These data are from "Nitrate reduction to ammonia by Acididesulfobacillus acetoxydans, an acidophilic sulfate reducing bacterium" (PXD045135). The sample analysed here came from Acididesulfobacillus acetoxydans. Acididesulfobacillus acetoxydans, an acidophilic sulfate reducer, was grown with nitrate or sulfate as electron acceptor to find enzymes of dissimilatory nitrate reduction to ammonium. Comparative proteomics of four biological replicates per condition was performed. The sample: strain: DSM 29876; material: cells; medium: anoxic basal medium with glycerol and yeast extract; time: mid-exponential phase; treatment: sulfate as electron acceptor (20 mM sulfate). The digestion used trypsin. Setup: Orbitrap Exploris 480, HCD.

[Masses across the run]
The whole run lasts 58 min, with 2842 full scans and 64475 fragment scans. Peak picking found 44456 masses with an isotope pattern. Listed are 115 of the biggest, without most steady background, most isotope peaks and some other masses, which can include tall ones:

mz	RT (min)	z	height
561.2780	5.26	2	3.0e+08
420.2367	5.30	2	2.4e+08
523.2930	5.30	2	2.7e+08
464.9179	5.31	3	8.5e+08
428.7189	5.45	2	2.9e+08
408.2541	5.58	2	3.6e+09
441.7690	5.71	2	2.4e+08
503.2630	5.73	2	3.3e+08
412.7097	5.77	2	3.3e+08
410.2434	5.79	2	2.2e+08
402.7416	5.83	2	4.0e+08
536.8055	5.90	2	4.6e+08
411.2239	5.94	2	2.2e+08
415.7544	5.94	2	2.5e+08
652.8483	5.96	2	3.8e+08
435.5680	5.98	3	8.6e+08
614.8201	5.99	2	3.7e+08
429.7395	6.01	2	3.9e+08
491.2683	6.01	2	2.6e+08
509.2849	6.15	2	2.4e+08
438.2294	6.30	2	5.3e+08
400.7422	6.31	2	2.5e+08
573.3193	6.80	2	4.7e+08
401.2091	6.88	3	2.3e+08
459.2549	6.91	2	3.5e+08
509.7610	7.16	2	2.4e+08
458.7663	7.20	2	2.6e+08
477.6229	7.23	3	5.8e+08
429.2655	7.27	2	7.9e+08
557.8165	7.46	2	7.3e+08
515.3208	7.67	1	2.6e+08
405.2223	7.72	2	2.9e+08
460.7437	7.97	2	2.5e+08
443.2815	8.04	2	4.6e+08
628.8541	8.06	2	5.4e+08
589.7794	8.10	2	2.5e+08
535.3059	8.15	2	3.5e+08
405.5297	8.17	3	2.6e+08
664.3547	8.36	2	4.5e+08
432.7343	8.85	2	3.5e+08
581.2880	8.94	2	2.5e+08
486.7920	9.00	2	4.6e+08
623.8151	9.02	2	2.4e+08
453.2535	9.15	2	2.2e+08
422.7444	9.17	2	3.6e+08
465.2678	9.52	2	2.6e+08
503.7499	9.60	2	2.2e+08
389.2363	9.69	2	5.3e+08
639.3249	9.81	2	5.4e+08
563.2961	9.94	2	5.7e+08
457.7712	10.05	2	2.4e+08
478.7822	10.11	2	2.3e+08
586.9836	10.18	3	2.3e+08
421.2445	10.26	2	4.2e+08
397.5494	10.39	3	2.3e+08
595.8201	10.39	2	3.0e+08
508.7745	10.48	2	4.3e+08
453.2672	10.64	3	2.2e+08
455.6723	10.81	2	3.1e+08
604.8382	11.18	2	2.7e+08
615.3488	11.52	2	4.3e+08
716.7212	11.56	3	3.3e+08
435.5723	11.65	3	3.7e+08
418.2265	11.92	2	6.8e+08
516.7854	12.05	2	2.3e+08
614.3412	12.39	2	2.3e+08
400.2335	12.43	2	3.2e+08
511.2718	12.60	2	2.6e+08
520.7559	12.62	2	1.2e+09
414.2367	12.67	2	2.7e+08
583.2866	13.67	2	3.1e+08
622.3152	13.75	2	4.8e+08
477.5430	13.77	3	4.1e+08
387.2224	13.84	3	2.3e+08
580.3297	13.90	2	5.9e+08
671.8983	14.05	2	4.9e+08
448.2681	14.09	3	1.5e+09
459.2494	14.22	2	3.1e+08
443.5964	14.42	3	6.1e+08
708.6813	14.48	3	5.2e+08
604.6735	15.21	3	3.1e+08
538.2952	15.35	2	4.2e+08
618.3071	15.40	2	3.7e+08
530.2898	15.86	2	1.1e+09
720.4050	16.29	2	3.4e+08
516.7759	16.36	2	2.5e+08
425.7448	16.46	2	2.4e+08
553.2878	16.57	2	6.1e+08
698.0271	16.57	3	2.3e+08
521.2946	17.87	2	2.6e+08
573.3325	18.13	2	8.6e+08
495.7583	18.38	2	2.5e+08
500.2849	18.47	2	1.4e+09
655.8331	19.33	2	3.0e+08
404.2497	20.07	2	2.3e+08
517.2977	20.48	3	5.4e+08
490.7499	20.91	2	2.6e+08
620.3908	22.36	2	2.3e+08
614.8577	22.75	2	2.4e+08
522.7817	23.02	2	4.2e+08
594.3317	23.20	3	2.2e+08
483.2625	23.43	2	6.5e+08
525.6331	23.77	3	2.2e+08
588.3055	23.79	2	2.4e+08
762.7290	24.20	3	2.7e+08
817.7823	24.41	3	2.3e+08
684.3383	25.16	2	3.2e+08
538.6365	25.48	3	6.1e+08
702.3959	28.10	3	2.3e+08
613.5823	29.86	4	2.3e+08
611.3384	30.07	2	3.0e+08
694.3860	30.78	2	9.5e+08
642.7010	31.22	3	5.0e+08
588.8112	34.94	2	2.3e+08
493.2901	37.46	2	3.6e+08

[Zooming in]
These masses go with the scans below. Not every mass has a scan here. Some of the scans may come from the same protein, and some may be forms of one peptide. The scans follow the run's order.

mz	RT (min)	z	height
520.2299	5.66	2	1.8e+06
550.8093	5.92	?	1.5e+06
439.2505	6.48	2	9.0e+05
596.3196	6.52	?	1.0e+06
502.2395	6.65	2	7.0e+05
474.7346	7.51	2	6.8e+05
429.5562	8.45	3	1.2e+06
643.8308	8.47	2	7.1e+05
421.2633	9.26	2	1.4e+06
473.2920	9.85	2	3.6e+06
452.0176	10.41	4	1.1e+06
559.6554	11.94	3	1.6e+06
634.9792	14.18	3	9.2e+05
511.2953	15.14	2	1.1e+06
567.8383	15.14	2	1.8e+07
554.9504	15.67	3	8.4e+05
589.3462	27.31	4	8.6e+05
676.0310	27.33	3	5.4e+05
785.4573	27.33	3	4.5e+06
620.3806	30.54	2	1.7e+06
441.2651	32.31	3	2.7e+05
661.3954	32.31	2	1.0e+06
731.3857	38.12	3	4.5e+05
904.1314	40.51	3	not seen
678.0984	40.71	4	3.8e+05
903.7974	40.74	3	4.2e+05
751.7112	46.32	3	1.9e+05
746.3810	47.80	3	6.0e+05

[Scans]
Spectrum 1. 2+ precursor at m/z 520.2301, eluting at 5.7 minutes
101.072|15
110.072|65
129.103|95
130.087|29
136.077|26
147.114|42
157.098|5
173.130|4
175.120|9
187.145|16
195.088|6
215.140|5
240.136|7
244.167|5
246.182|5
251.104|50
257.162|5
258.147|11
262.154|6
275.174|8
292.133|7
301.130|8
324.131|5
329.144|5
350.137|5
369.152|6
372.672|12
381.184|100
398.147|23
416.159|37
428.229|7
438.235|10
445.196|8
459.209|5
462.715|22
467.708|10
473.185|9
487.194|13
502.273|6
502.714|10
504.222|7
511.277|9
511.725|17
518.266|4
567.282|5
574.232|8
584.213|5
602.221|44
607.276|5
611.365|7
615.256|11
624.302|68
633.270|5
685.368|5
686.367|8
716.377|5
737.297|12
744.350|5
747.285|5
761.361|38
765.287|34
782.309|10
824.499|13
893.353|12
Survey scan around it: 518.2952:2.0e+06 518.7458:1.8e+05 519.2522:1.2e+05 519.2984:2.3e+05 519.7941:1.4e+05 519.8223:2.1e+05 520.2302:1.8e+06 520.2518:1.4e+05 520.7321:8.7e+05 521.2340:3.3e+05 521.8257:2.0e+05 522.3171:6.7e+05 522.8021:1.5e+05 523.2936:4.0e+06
Match: DYHGEYQK (prob. 99%)
Interpreted peaks:
Q immonium	101.072
H immonium	110.072
y(1)-H2O	129.103
y(1)-NH3	130.087
Y immonium	136.077
y(1)	147.114
internal HG	195.088
a(2)	251.104
y(2)-H2O	257.162
y(2)-NH3	258.147
y(2)	275.174
internal YQ	292.133
internal YH	301.130
internal HGE	324.131
internal GEY	350.137
y(6)-NH3²⁺	372.672
y(6)²⁺	381.184
b(3)-H2O	398.147
b(3)	416.159
y(3)	438.235
y(7)²⁺	462.715
b(4)	473.185
internal YHGE	487.194
precursor-NH3²⁺	511.725
y(4)	567.282
a(5)	574.232
b(5)-H2O	584.213
b(5)	602.221
y(5)-NH3	607.276
y(5)	624.302
a(6)	737.297
b(6)-H2O	747.285
y(6)	761.361
b(6)	765.287
b(7)	893.353

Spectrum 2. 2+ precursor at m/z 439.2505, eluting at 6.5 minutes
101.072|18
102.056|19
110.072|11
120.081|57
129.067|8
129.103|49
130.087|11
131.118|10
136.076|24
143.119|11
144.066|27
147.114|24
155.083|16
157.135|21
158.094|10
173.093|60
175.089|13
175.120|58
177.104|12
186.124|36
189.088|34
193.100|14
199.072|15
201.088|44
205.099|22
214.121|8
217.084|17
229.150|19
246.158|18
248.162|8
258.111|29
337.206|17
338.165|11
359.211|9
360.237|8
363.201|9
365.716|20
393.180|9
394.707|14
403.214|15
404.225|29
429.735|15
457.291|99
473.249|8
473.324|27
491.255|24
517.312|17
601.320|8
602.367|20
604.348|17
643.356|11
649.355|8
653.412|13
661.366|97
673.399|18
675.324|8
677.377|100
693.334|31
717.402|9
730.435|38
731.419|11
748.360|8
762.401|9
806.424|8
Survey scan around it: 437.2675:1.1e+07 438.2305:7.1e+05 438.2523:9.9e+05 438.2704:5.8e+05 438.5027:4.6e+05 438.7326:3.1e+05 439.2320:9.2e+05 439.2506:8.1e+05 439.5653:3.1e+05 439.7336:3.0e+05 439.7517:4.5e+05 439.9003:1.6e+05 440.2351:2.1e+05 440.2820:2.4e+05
Match: FGAEAVKR (prob. 99%)
Interpreted peaks:
E immonium	102.056
F immonium	120.081
y(1)-NH3	158.094
y(1)	175.120
a(2)	177.104
b(2)	205.099
internal GAE	258.111
y(6)²⁺	337.206
y(7)²⁺	365.716
y(4)	473.324
y(5)	602.367
y(6)	673.399
y(7)	730.435

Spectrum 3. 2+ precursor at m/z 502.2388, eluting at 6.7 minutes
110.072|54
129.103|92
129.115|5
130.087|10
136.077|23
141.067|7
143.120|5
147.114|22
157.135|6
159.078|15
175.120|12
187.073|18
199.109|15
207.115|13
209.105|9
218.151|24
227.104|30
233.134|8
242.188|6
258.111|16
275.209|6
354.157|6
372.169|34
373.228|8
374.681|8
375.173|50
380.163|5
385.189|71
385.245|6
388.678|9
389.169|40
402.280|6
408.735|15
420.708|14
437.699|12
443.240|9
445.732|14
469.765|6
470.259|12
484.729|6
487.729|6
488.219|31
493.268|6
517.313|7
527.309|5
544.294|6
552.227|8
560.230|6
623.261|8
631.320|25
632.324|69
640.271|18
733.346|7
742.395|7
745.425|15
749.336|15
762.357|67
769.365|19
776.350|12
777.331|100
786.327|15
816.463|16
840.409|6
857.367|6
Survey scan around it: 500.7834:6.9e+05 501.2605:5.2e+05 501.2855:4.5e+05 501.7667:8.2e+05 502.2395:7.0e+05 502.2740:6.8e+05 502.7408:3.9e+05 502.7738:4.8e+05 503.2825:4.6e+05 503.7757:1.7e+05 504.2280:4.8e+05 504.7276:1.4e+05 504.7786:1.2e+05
Match: YAHMGPEAK (prob. 99%)
Interpreted peaks:
H immonium	110.072
y(1)-H2O	129.103
y(1)-NH3	130.087
Y immonium	136.077
y(1)	147.114
a(2)	207.115
y(2)	218.151
b(3)-H2O	354.157
b(3)	372.169
y(7)²⁺	385.189
y(8)²⁺	420.708
b(5)	560.230
y(7)	769.365
b(7)	786.327
y(8)	840.409
b(8)	857.367

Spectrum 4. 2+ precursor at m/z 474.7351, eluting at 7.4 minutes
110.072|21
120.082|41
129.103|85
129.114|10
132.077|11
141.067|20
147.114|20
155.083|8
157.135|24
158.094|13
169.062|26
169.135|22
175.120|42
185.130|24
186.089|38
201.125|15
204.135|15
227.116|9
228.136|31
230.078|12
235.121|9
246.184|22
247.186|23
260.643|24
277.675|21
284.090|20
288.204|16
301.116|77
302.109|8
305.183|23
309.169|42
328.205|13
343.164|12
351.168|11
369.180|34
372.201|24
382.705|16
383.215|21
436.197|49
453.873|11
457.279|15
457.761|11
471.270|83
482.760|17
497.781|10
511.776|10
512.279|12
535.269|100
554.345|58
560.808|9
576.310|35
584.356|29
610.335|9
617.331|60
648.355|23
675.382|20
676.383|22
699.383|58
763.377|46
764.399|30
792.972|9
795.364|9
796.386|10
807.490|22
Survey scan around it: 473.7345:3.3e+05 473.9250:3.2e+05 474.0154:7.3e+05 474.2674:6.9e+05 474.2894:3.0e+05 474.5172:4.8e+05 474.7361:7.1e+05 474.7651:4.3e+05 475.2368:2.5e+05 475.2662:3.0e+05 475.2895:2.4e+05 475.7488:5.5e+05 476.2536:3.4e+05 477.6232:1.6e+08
Match: ANDIVNM(+15.99)R (prob. 99%)
Interpreted peaks:
R immonium	129.114
a(2)	158.094
b(2)-NH3	169.062
y(1)	175.120
b(2)	186.089
b(3)-NH3	284.090
b(3)	301.116
internal NDI	343.164
y(3)-CH4SO	372.201
y(3)	436.197
y(4)-CH4SO	471.270
y(4)	535.269
y(5)-CH4SO	584.356
y(5)	648.355
y(6)-CH4SO	699.383
y(6)	763.377

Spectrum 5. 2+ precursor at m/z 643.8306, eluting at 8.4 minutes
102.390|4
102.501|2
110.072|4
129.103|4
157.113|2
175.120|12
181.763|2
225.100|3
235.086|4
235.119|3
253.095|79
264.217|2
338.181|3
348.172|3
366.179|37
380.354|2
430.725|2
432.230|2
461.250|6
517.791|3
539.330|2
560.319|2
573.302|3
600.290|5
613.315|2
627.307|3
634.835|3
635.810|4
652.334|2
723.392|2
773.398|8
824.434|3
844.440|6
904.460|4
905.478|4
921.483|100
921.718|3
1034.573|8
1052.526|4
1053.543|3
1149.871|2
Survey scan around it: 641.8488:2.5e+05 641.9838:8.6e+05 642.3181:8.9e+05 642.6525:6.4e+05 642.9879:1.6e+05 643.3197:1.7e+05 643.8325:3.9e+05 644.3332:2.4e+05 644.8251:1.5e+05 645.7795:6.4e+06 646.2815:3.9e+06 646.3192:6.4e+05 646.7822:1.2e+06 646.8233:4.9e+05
Match: DHIPTYKAADR (prob. 99%)
Interpreted peaks:
H immonium	110.072
y(1)	175.120
a(2)	225.100
b(2)-H2O	235.086
b(2)	253.095
a(3)	338.181
b(3)-H2O	348.172
b(3)	366.179
y(4)	432.230
y(8)²⁺	461.250
y(9)²⁺	517.791
y(5)	560.319
precursor-H2O²⁺	634.835
y(6)	723.392
y(7)	824.434
y(8)-NH3	904.460
y(8)	921.483
y(9)	1034.573

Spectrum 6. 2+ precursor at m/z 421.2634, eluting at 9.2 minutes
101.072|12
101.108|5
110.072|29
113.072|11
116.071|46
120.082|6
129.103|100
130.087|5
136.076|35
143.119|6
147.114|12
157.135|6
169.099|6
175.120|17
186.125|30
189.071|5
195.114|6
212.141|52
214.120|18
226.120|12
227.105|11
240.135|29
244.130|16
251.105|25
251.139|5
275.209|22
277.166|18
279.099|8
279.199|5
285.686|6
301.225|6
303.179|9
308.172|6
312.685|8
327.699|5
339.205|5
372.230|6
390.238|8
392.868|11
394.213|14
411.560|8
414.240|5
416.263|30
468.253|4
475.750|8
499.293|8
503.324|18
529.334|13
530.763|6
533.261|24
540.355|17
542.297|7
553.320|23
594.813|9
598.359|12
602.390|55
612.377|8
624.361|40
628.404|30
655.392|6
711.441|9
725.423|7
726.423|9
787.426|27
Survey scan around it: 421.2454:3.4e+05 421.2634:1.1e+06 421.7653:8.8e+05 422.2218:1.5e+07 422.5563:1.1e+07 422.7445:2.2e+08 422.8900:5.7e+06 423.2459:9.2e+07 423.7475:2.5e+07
Match: not identified

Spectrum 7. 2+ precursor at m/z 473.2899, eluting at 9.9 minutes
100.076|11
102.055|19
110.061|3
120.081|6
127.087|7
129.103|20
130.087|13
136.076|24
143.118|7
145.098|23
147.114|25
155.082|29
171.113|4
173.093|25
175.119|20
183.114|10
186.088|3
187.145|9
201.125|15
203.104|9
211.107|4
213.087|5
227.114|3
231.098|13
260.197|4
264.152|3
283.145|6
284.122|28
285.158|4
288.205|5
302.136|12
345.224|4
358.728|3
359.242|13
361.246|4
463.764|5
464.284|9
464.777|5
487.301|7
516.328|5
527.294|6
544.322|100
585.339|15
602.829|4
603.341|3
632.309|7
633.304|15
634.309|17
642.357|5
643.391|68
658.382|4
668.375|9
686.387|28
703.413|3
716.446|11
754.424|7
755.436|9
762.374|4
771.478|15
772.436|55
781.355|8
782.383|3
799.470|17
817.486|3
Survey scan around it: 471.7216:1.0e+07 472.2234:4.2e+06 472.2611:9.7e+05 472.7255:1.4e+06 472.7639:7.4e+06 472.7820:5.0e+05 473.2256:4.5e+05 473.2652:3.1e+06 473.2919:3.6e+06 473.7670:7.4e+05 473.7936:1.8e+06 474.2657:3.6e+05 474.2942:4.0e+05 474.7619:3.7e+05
Match: SRVLETLK (prob. 90%)
Interpreted peaks:
E immonium	102.055
y(1)-H2O	129.103
y(1)-NH3	130.087
y(1)	147.114
b(2)-NH3	227.114
y(2)	260.197
y(3)	361.246
precursor-H2O²⁺	464.284
precursor-NH3²⁺	464.777
b(5)	585.339
b(6)-H2O	668.375
b(6)	686.387
a(7)	771.478
b(7)	799.470
Likely also present: ATEVGQALR (2+, m/z 472.76): b(2) 173.093, y(1) 175.119, y(2) 288.205, b(3) 302.136, y(3) 359.242, y(4) 487.301, y(5) 544.322, y(6) 643.391, y(7) 772.436

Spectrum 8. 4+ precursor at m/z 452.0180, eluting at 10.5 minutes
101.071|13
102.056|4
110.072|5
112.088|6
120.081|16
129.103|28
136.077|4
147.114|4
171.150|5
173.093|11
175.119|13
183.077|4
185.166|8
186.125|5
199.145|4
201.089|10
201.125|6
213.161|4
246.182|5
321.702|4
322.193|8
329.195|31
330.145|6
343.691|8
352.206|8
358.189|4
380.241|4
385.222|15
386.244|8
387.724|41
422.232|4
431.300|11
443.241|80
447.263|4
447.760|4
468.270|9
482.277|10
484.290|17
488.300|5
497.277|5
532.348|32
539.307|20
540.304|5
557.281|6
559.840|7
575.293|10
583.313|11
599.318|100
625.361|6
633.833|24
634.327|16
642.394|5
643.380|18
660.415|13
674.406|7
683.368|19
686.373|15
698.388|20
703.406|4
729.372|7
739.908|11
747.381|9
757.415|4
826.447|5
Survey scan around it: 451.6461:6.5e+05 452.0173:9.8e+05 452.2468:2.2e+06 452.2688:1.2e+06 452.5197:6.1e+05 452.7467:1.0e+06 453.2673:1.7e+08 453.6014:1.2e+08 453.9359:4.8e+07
Match: KVVIVTSDHTRPLPSR (prob. 90%)
Interpreted peaks:
H immonium	110.072
R-NH3 immonium	112.088
y(1)	175.119
precursor-NH3⁴⁺	447.760
y(8)²⁺	482.277
y(10)²⁺	583.313
y(11)²⁺	633.833
y(12)²⁺	683.368
y(13)²⁺	739.908

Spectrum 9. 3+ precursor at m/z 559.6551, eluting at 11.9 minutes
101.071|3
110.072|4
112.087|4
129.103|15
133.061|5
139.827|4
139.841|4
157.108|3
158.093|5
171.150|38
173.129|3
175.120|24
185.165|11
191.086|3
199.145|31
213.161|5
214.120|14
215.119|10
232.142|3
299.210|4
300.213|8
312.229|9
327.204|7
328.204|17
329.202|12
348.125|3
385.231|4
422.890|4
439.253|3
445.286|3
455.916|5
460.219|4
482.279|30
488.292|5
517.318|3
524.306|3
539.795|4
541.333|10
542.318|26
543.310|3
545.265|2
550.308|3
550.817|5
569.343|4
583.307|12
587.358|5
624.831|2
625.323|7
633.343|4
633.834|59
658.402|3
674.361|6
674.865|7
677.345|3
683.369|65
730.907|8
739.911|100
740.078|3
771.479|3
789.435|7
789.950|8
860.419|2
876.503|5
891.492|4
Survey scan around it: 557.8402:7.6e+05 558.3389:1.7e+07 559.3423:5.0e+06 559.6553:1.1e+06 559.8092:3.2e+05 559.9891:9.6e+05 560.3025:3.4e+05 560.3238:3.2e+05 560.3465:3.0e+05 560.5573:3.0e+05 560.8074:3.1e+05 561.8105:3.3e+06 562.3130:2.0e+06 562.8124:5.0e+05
Compared with scan 8, this peptide measures about 128.10 Da lighter. The peaks in common include that scan's y(1), y(8)²⁺, y(10)²⁺, y(11)²⁺, y(12)²⁺ and y(13)²⁺.
Match: VVIVTSDHTRPLPSR (prob. 99%)
Interpreted peaks:
H immonium	110.072
R-NH3 immonium	112.087
y(1)-H2O	157.108
y(1)-NH3	158.093
a(2)	171.150
y(1)	175.120
internal VI-CO	185.165
b(2)	199.145
internal VI	213.161
b(3)	312.229
y(12)³⁺	455.916
y(8)²⁺	482.279
y(9)²⁺	539.795
y(5)	569.343
y(10)²⁺	583.307
y(11)-H2O²⁺	624.831
y(11)-NH3²⁺	625.323
y(11)²⁺	633.834
y(12)-H2O²⁺	674.361
y(12)-NH3²⁺	674.865
y(12)²⁺	683.369
y(13)-H2O²⁺	730.907
y(13)²⁺	739.911
y(14)²⁺	789.435

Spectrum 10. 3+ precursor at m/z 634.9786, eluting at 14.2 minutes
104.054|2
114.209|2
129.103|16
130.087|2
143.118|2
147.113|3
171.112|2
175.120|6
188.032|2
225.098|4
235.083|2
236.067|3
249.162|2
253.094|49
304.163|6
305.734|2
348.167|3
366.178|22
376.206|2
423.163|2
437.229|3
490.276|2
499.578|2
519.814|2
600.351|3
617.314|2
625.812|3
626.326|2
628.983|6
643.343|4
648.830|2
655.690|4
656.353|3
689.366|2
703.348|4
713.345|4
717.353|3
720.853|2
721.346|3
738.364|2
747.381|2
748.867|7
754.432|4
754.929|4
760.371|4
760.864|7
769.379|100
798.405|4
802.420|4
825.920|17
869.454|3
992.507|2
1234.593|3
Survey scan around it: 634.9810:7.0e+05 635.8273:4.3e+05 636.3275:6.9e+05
Relative to scan 5, the neutral mass is about 616.27 Da heavier. Shared peaks include that scan's b(2), b(3) and y(1). Moved by the same mass, divided by the ion's charge: scan 5's y(8)²⁺ to 769.379 (y(13)²⁺ here), y(9)²⁺ to 825.920 (y(14)²⁺ here).
Match: DHIPTYKAADRMAEER (prob. 90%)
Interpreted peaks:
M immonium	104.054
y(1)	175.120
a(2)	225.098
b(2)-H2O	235.083
b(2)	253.094
y(2)	304.163
b(3)-H2O	348.167
b(3)	366.178
y(12)²⁺	720.853
y(13)-H2O²⁺	760.371
y(13)-NH3²⁺	760.864
y(13)²⁺	769.379
y(14)²⁺	825.920

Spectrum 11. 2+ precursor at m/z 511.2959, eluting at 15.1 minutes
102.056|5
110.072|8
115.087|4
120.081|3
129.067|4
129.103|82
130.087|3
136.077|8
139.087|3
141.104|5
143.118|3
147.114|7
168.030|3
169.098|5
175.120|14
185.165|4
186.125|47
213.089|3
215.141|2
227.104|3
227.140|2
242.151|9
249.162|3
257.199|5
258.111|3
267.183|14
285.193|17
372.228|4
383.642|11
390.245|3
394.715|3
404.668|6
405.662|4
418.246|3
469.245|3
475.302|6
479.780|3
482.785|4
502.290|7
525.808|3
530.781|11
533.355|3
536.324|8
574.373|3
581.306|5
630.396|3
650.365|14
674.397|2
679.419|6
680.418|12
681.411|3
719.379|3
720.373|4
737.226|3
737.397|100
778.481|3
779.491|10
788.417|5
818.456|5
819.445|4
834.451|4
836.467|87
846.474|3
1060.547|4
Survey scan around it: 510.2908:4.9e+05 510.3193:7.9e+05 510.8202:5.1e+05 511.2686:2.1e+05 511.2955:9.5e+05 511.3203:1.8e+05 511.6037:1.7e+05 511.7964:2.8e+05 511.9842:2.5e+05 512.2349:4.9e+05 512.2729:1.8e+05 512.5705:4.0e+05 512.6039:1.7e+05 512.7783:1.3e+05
Match: GKVSNTFLR (prob. 99%)
Interpreted peaks:
F immonium	120.081
b(2)-NH3	169.098
y(1)	175.120
b(2)	186.125
a(3)	257.199
b(3)-H2O	267.183
b(3)	285.193
b(4)	372.228
y(3)-NH3	418.246
b(5)-NH3	469.245
y(8)²⁺	482.785
precursor-H2O²⁺	502.290
y(4)	536.324
y(5)	650.365
y(6)-NH3	720.373
y(6)	737.397
y(7)-H2O	818.456
y(7)-NH3	819.445
y(7)	836.467

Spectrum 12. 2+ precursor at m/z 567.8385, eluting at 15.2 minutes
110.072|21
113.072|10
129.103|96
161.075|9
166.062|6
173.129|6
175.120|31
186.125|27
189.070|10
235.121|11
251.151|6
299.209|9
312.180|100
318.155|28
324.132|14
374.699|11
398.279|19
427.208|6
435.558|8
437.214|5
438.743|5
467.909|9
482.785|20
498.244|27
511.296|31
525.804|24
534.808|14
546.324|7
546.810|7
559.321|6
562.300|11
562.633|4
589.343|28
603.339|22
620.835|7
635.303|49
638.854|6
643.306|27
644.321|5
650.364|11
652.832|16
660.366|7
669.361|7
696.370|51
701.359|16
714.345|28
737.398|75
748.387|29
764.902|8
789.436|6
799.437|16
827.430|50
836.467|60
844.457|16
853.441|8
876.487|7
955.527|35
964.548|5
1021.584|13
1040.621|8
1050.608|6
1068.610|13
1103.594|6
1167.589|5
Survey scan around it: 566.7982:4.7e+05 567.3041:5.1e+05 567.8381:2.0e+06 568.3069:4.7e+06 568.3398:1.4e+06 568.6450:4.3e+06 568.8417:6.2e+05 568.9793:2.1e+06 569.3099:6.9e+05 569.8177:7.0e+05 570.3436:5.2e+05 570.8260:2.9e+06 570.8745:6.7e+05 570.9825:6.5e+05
Against scan 11, the neutral mass is about 113.09 Da heavier. The two peak together, so the shorter may have broken off the longer in the ion source. Recurring here: scan 11's y(1), y(5), y(6), y(7) and y(8)²⁺. Shifted by that mass: that scan's b(2) to 299.209 (b(3) here), b(3) to 398.279 (b(4) here).
Match: IGKVSNTFLR (prob. 99%)
Interpreted peaks:
y(1)	175.120
b(3)	299.209
b(4)	398.279
y(8)²⁺	482.785
y(9)²⁺	511.296
precursor-NH3²⁺	559.321
y(5)	650.364
y(6)	737.398
y(7)	836.467
y(9)	1021.584

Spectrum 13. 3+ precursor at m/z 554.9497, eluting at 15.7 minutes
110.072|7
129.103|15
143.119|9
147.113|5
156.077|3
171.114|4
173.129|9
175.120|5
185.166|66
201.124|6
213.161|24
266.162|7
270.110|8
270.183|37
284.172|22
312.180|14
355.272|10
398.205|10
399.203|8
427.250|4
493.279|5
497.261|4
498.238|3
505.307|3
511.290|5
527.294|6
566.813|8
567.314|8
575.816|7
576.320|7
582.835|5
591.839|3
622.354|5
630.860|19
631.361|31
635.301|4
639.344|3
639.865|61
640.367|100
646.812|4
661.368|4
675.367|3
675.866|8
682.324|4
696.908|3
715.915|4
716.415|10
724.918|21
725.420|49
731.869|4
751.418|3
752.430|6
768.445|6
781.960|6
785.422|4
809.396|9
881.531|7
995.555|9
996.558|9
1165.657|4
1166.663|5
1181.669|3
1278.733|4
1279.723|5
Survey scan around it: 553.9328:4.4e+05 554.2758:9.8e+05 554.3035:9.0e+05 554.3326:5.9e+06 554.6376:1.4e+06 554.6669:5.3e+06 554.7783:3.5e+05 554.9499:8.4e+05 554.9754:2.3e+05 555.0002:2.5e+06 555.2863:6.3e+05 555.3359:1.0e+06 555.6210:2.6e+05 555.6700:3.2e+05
Match: SIVAAFAGHPEEAHAR (prob. 90%)
Interpreted peaks:
H immonium	110.072
a(2)	173.129
y(1)	175.120
b(2)	201.124
y(12)²⁺	646.812
y(13)²⁺	682.324
y(14)²⁺	731.869
y(7)	809.396
Likely also present: VIGLPGDKIQIKDHK (3+, m/z 554.33): y(1) 147.113, b(2) 213.161, b(3) 270.183, y(2) 284.172, y(3) 399.203, y(4) 527.294, y(6) 768.445, y(10) 1181.669

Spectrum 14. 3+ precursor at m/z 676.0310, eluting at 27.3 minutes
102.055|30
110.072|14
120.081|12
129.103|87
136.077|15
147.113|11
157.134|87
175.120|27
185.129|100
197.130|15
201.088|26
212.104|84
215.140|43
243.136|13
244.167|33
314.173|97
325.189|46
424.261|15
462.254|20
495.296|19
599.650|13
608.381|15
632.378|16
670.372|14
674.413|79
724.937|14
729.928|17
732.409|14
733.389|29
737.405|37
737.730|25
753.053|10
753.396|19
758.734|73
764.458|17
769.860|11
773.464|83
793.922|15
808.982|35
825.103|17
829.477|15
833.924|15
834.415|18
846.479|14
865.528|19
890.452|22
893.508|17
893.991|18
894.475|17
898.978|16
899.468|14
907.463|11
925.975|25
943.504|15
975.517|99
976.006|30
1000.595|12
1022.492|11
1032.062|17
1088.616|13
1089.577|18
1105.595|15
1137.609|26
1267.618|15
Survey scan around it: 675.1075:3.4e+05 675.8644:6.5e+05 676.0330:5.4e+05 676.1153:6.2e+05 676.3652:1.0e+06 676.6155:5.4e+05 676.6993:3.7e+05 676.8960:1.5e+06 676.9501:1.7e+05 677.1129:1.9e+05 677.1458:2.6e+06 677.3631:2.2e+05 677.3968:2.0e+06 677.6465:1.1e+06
Match: KTPNIDEVFIHYEPVPK (prob. 60%)
Interpreted peaks:
E immonium	102.055
H immonium	110.072
F immonium	120.081
y(1)-H2O	129.103
Y immonium	136.077
y(1)	147.113
y(2)	244.167
y(15)³⁺	599.650
b(14)-NH3²⁺	833.924
y(15)-NH3²⁺	890.452
y(15)²⁺	898.978

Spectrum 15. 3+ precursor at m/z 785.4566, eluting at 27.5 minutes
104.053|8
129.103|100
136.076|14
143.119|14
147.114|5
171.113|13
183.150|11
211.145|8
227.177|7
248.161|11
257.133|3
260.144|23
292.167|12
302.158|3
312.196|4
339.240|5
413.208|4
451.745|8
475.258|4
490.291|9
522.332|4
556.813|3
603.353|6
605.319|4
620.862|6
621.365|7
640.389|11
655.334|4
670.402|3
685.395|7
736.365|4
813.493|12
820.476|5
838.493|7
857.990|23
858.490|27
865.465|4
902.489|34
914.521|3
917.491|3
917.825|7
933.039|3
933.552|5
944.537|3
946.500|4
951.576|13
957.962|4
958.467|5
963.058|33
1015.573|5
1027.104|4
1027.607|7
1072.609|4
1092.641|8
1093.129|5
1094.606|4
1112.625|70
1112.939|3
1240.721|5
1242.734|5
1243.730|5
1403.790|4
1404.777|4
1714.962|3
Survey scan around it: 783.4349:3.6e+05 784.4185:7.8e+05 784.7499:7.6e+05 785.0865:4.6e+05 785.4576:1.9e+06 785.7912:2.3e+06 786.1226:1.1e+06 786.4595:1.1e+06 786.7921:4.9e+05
Match: AVMKPIPTLYKPLPTVDLETK (prob. 99%)
Interpreted peaks:
M immonium	104.053
y(1)-H2O	129.103
Y immonium	136.076
a(2)	143.119
y(1)	147.114
b(2)	171.113
internal PI-CO	183.150
internal PI	211.145
y(2)	248.161
internal MK	260.144
internal YK	292.167
b(3)	302.158
internal IPT	312.196
internal KPI	339.240
internal PTVD	413.208
y(8)²⁺	451.745
internal PTLY	475.258
y(4)	490.291
internal PIPTL	522.332
y(10)²⁺	556.813
internal PTLYK	603.353
y(5)	605.319
y(11)²⁺	620.862
y(11)²⁺ isotope	621.365
b(6)	640.389
internal PTVDLE	655.334
b(12)²⁺	670.402
internal PIPTLY	685.395
b(8)-H2O	820.476
b(8)	838.493
y(15)²⁺	857.990
y(15)²⁺ isotope	858.490
y(8)	902.489
y(16)²⁺	914.521
b(17)²⁺	933.039
b(9)	951.576
y(17)²⁺	963.058
y(9)	1015.573
y(18)²⁺	1027.104
y(18)²⁺ isotope	1027.607
y(10)-H2O	1094.606
y(10)	1112.625
y(11)	1240.721
b(11)	1242.734
b(11) isotope	1243.730
y(12)	1403.790
y(15)	1714.962

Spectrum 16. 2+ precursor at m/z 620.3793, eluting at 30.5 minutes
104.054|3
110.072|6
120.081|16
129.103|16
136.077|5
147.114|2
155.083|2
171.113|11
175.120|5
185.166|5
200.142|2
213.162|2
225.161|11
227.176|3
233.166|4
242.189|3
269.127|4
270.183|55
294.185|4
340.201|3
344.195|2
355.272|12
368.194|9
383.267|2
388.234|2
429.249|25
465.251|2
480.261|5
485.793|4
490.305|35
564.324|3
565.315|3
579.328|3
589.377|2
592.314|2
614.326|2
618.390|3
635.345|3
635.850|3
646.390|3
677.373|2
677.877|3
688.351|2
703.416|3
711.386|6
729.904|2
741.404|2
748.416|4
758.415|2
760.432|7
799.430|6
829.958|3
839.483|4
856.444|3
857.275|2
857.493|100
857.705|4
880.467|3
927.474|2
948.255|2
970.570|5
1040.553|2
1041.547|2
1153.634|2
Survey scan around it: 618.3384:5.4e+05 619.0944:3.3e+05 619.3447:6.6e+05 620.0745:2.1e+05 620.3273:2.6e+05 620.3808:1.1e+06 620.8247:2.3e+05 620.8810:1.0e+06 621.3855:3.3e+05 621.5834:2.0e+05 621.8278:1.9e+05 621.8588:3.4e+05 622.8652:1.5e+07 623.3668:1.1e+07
Match: LGVIPGNVPVFK (prob. 99%)
Interpreted peaks:
F immonium	120.081
y(1)-H2O	129.103
y(1)	147.114
internal PG	155.083
b(2)	171.113
internal VI-CO	185.166
internal VI	213.162
a(3)	242.189
internal PGN	269.127
b(3)	270.183
y(2)	294.185
a(4)	355.272
internal PGNV	368.194
b(4)	383.267
y(8)²⁺	429.249
internal PGNVP	465.251
y(9)²⁺	485.793
y(4)	490.305
y(5)	589.377
y(6)	703.416
y(7)	760.432
y(8)	857.493
y(9)	970.570

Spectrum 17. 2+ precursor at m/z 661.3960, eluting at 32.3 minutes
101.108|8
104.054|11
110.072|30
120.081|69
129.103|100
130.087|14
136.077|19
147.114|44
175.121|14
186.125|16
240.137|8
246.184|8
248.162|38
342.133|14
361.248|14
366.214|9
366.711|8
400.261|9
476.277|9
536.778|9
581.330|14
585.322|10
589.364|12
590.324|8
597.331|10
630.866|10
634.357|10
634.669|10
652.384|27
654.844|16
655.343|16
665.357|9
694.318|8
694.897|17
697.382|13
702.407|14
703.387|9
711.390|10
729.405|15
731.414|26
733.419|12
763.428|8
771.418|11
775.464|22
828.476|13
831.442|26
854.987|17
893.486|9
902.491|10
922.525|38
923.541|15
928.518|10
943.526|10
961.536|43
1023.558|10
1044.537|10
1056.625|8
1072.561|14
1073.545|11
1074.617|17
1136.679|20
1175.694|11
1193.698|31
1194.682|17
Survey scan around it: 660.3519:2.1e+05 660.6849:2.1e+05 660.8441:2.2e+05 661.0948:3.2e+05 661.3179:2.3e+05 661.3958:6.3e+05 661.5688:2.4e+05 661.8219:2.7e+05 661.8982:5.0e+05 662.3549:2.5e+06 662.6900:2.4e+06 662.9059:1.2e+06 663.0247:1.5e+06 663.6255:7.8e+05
Match: KGTLFSVLDLTK (prob. 99%)
Interpreted peaks:
a(1)	101.108
F immonium	120.081
y(1)-H2O	129.103
y(1)-NH3	130.087
y(1)	147.114
b(2)	186.125
y(2)	248.162
y(3)	361.248
b(4)	400.261
y(4)	476.277
y(5)	589.364
y(11)²⁺	597.331
b(6)	634.357
precursor-H2O²⁺	652.384
b(7)	733.419
y(7)	775.464
y(8)	922.525
b(9)-H2O	943.526
b(9)	961.536
b(10)-H2O	1056.625
b(10)	1074.617
y(10)	1136.679
b(11)	1175.694
y(11)	1193.698

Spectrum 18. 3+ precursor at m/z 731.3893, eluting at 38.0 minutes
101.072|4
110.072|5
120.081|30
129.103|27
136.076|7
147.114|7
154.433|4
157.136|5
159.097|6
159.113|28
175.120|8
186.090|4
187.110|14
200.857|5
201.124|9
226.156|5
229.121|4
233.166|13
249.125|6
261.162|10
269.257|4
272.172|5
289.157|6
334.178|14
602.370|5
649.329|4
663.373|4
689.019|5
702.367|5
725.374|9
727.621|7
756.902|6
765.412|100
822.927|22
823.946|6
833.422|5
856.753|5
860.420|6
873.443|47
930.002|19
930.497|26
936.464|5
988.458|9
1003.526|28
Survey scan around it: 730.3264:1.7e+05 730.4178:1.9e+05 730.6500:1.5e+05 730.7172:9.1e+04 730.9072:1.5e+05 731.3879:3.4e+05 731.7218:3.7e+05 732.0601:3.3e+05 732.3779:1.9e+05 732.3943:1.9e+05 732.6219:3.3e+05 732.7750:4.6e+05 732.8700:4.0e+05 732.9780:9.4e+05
Match: SVFLTDPQAIESESMRLIR (prob. 90%)
Interpreted peaks:
Q immonium	101.072
F immonium	120.081
a(2)	159.113
y(1)	175.120
b(2)	187.110
internal FL-CO	233.166
internal FL	261.162
b(3)	334.178
y(13)-NH3²⁺	756.902
y(13)²⁺	765.412
y(14)²⁺	822.927
y(15)²⁺	873.443
y(17)²⁺	1003.526

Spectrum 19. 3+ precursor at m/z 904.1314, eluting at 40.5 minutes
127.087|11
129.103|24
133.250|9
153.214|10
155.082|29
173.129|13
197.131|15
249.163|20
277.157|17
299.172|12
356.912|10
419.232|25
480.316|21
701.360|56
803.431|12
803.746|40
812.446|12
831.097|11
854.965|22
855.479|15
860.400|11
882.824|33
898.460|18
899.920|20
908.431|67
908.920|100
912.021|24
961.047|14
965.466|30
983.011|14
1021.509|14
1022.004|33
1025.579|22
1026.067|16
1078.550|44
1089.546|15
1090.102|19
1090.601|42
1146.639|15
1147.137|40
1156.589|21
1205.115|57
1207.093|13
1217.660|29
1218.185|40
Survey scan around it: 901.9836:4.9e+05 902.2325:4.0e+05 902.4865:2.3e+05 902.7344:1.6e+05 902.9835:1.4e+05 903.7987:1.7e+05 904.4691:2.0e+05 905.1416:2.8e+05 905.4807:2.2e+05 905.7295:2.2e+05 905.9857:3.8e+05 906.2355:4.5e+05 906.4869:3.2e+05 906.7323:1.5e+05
Match: no confident match

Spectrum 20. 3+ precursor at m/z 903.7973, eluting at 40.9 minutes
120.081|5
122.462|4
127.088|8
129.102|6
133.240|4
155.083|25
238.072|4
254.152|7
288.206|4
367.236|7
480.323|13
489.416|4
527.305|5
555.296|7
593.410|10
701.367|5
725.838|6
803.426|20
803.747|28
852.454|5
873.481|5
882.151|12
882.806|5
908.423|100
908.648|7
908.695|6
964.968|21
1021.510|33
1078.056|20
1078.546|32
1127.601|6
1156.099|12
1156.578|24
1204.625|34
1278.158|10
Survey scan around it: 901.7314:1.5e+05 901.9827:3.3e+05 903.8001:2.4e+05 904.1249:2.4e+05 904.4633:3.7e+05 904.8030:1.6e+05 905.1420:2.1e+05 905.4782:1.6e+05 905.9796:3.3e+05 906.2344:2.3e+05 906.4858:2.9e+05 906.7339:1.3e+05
Match: GPFPGVILIPHMPGWDEFSRETAR (prob. 90%)
Interpreted peaks:
F immonium	120.081
a(2)	127.088
b(2)	155.083
internal PGV	254.152
internal PGVI	367.236
internal PGVIL	480.323
a(6)	527.305
b(6)	555.296
internal PGVILI	593.410
y(15)²⁺	908.423
y(16)²⁺	964.968
y(17)²⁺	1021.510
y(18)²⁺	1078.056
y(20)²⁺	1156.099
y(21)²⁺	1204.625
y(22)²⁺	1278.158

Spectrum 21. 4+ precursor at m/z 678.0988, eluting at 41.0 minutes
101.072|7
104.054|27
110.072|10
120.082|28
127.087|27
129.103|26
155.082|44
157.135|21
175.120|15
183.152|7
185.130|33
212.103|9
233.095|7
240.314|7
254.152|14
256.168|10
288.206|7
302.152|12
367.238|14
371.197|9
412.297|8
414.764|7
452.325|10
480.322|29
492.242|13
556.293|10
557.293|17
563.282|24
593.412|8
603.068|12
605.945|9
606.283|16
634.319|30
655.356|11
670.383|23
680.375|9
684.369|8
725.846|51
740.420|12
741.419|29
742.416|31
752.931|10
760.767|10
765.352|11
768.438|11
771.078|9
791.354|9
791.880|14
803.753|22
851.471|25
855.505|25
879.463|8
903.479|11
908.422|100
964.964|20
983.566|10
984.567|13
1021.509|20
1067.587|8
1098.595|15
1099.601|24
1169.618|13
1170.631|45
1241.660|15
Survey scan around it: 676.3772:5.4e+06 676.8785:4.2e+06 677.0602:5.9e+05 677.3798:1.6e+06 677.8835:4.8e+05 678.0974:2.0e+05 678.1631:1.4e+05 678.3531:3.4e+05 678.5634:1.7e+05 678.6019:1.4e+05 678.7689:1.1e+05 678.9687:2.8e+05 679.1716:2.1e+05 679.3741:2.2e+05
The same neutral mass as scan 20, in a different charge state and at about the same time. Shared peaks include scan 20's b(2), y(15)²⁺, y(16)²⁺ and y(17)²⁺.
Match: GPFPGVILIPHMPGWDEFSRETAR (prob. 90%)
Interpreted peaks:
M immonium	104.054
H immonium	110.072
F immonium	120.082
a(2)	127.087
b(2)	155.082
y(1)	175.120
internal PGV	254.152
b(3)	302.152
internal PGVI	367.238
internal PGVIL	480.322
y(15)³⁺	605.945
y(15)³⁺ isotope	606.283
y(12)²⁺	725.846
y(13)²⁺	791.354
y(15)²⁺	908.422
y(16)²⁺	964.964
y(17)²⁺	1021.509
Likely also present: IGKIVVAYDKTGKPITTHDLEVDGAMAAWMR (5+, m/z 678.16): b(4) 412.297, y(3) 492.242, y(4) 563.282, y(5) 634.319

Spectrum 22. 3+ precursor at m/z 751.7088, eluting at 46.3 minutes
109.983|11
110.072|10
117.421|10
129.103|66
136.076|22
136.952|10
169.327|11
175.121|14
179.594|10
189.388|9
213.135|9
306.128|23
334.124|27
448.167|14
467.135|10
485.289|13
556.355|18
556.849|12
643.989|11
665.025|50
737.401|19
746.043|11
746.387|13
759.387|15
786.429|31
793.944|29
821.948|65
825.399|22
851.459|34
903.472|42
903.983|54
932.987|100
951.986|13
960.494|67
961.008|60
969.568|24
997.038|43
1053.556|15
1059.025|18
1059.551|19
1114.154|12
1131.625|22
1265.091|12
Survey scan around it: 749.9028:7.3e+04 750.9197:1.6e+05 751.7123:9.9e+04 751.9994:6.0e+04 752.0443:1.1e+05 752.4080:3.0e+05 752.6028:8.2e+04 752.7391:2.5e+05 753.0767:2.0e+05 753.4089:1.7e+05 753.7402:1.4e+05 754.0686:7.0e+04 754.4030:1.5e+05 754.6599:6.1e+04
Match: M(+15.99)WNYASEEDAILDALRLAR (prob. 90%)
Interpreted peaks:
Y immonium	136.076
y(1)	175.121
a(2)	306.128
b(2)	334.124
b(3)	448.167
y(10)²⁺	556.355
precursor-NH3³⁺	746.043
y(14)²⁺	786.429
y(15)²⁺	821.948
y(16)²⁺	903.472
y(17)-NH3²⁺	951.986
y(17)²⁺	960.494

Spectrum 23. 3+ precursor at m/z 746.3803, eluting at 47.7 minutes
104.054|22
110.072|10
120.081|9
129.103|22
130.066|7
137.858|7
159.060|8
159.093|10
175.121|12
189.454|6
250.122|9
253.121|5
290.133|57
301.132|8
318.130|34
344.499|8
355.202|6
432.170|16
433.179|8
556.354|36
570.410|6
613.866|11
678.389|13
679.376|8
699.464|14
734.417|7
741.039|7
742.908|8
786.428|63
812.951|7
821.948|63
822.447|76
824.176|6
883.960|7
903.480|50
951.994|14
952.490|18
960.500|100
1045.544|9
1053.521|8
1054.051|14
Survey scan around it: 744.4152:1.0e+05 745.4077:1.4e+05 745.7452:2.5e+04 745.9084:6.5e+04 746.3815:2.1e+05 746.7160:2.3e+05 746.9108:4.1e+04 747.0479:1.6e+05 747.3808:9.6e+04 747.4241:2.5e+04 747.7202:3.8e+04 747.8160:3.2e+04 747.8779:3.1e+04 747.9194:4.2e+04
Against scan 22, the neutral mass is about 15.99 Da lighter. Recurring here: scan 22's y(1), y(10)²⁺, y(14)²⁺, y(15)²⁺, y(16)²⁺ and y(17)²⁺. Moved by the same mass: scan 22's b(2) to 318.130, b(3) to 432.170.
Match: MWNYASEEDAILDALRLAR (prob. 99%)
Interpreted peaks:
M immonium	104.054
W immonium	159.093
y(1)	175.121
a(2)	290.133
internal WN	301.132
b(2)	318.130
b(3)	432.170
y(10)²⁺	556.354
y(11)²⁺	613.866
y(12)²⁺	678.389
y(6)	699.464
y(13)²⁺	742.908
y(14)²⁺	786.428
y(15)-H2O²⁺	812.951
y(15)²⁺	821.948
y(15)²⁺ isotope	822.447
y(16)²⁺	903.480
y(17)-NH3²⁺	951.994
y(17)-NH3²⁺ isotope	952.490
y(17)²⁺	960.500
y(18)²⁺	1053.521

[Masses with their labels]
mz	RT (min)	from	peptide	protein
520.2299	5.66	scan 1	DYHGEYQK	cobQ
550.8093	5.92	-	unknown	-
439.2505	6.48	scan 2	FGAEAVKR	Transcriptional regulator (A0A8S0WNG9)
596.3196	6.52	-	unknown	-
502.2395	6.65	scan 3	YAHMGPEAK	Transcriptional regulator (A0A8S0WNG9)
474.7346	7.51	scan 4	ANDIVNM(+15.99)R	cobQ
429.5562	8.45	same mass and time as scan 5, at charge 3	DHIPTYKAADR	Leucine dehydrogenase (A0A8S0WGR4)
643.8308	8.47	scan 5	DHIPTYKAADR	Leucine dehydrogenase (A0A8S0WGR4)
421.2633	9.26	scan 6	unknown	-
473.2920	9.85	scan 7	SRVLETLK	ABC transporter (A0A8S0XWI3)
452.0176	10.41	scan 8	KVVIVTSDHTRPLPSR	Transcriptional regulator (A0A8S0WNG9)
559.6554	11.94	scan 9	VVIVTSDHTRPLPSR	Transcriptional regulator (A0A8S0WNG9)
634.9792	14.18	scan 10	DHIPTYKAADRMAEER	Leucine dehydrogenase (A0A8S0WGR4)
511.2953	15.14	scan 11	GKVSNTFLR	Leucine dehydrogenase (A0A8S0WGR4)
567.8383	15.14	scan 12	IGKVSNTFLR	Leucine dehydrogenase (A0A8S0WGR4)
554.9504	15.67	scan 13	SIVAAFAGHPEEAHAR	Transcriptional regulator (A0A8S0WNG9)
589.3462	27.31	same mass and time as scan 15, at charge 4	AVMKPIPTLYKPLPTVDLETK	aroC
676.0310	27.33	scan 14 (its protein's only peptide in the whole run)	KTPNIDEVFIHYEPVPK (uncertain)	Cation-efflux protein (A0A8S0Y311), if the peptide is right (rests on one peptide)
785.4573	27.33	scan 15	AVMKPIPTLYKPLPTVDLETK	aroC
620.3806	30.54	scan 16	LGVIPGNVPVFK	ABC transporter (A0A8S0XWI3)
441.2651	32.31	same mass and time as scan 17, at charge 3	KGTLFSVLDLTK	mutS
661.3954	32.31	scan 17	KGTLFSVLDLTK	mutS
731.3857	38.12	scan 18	SVFLTDPQAIESESMRLIR	cobQ
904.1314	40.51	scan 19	unknown	-
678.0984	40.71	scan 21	GPFPGVILIPHMPGWDEFSRETAR	Alpha/Beta hydrolase fold (A0A8S0W285)
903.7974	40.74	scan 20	GPFPGVILIPHMPGWDEFSRETAR	Alpha/Beta hydrolase fold (A0A8S0W285)
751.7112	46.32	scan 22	M(+15.99)WNYASEEDAILDALRLAR	Leucine dehydrogenase (A0A8S0WGR4)
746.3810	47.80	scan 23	MWNYASEEDAILDALRLAR	Leucine dehydrogenase (A0A8S0WGR4)

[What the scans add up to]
- Scans 1, 4 and 18: 3 peptides of Cobyric acid synthase (cobQ, A0A8S0W8L8). These scans cover residues 2-20, 315-322 and 357-364 of its 731 residues.
- Scans 2, 3, 8, 9 and 13: 5 peptides of Transcriptional regulator (DEACI_1937, A0A8S0WNG9). These scans cover residues 62-77, 117-124, 243-258 and 400-408 of its 424 residues.
- Scans 5, 10, 11, 12, 22 and 23: 5 peptides of Leucine dehydrogenase (DEACI_2530, A0A8S0WGR4). These scans cover residues 45-63, 327-342 and 346-355 of its 355 residues.
- Scans 7 and 16: 2 peptides of ABC transporter (DEACI_1385, A0A8S0XWI3). These scans cover residues 132-139 and 270-281 of its 338 residues.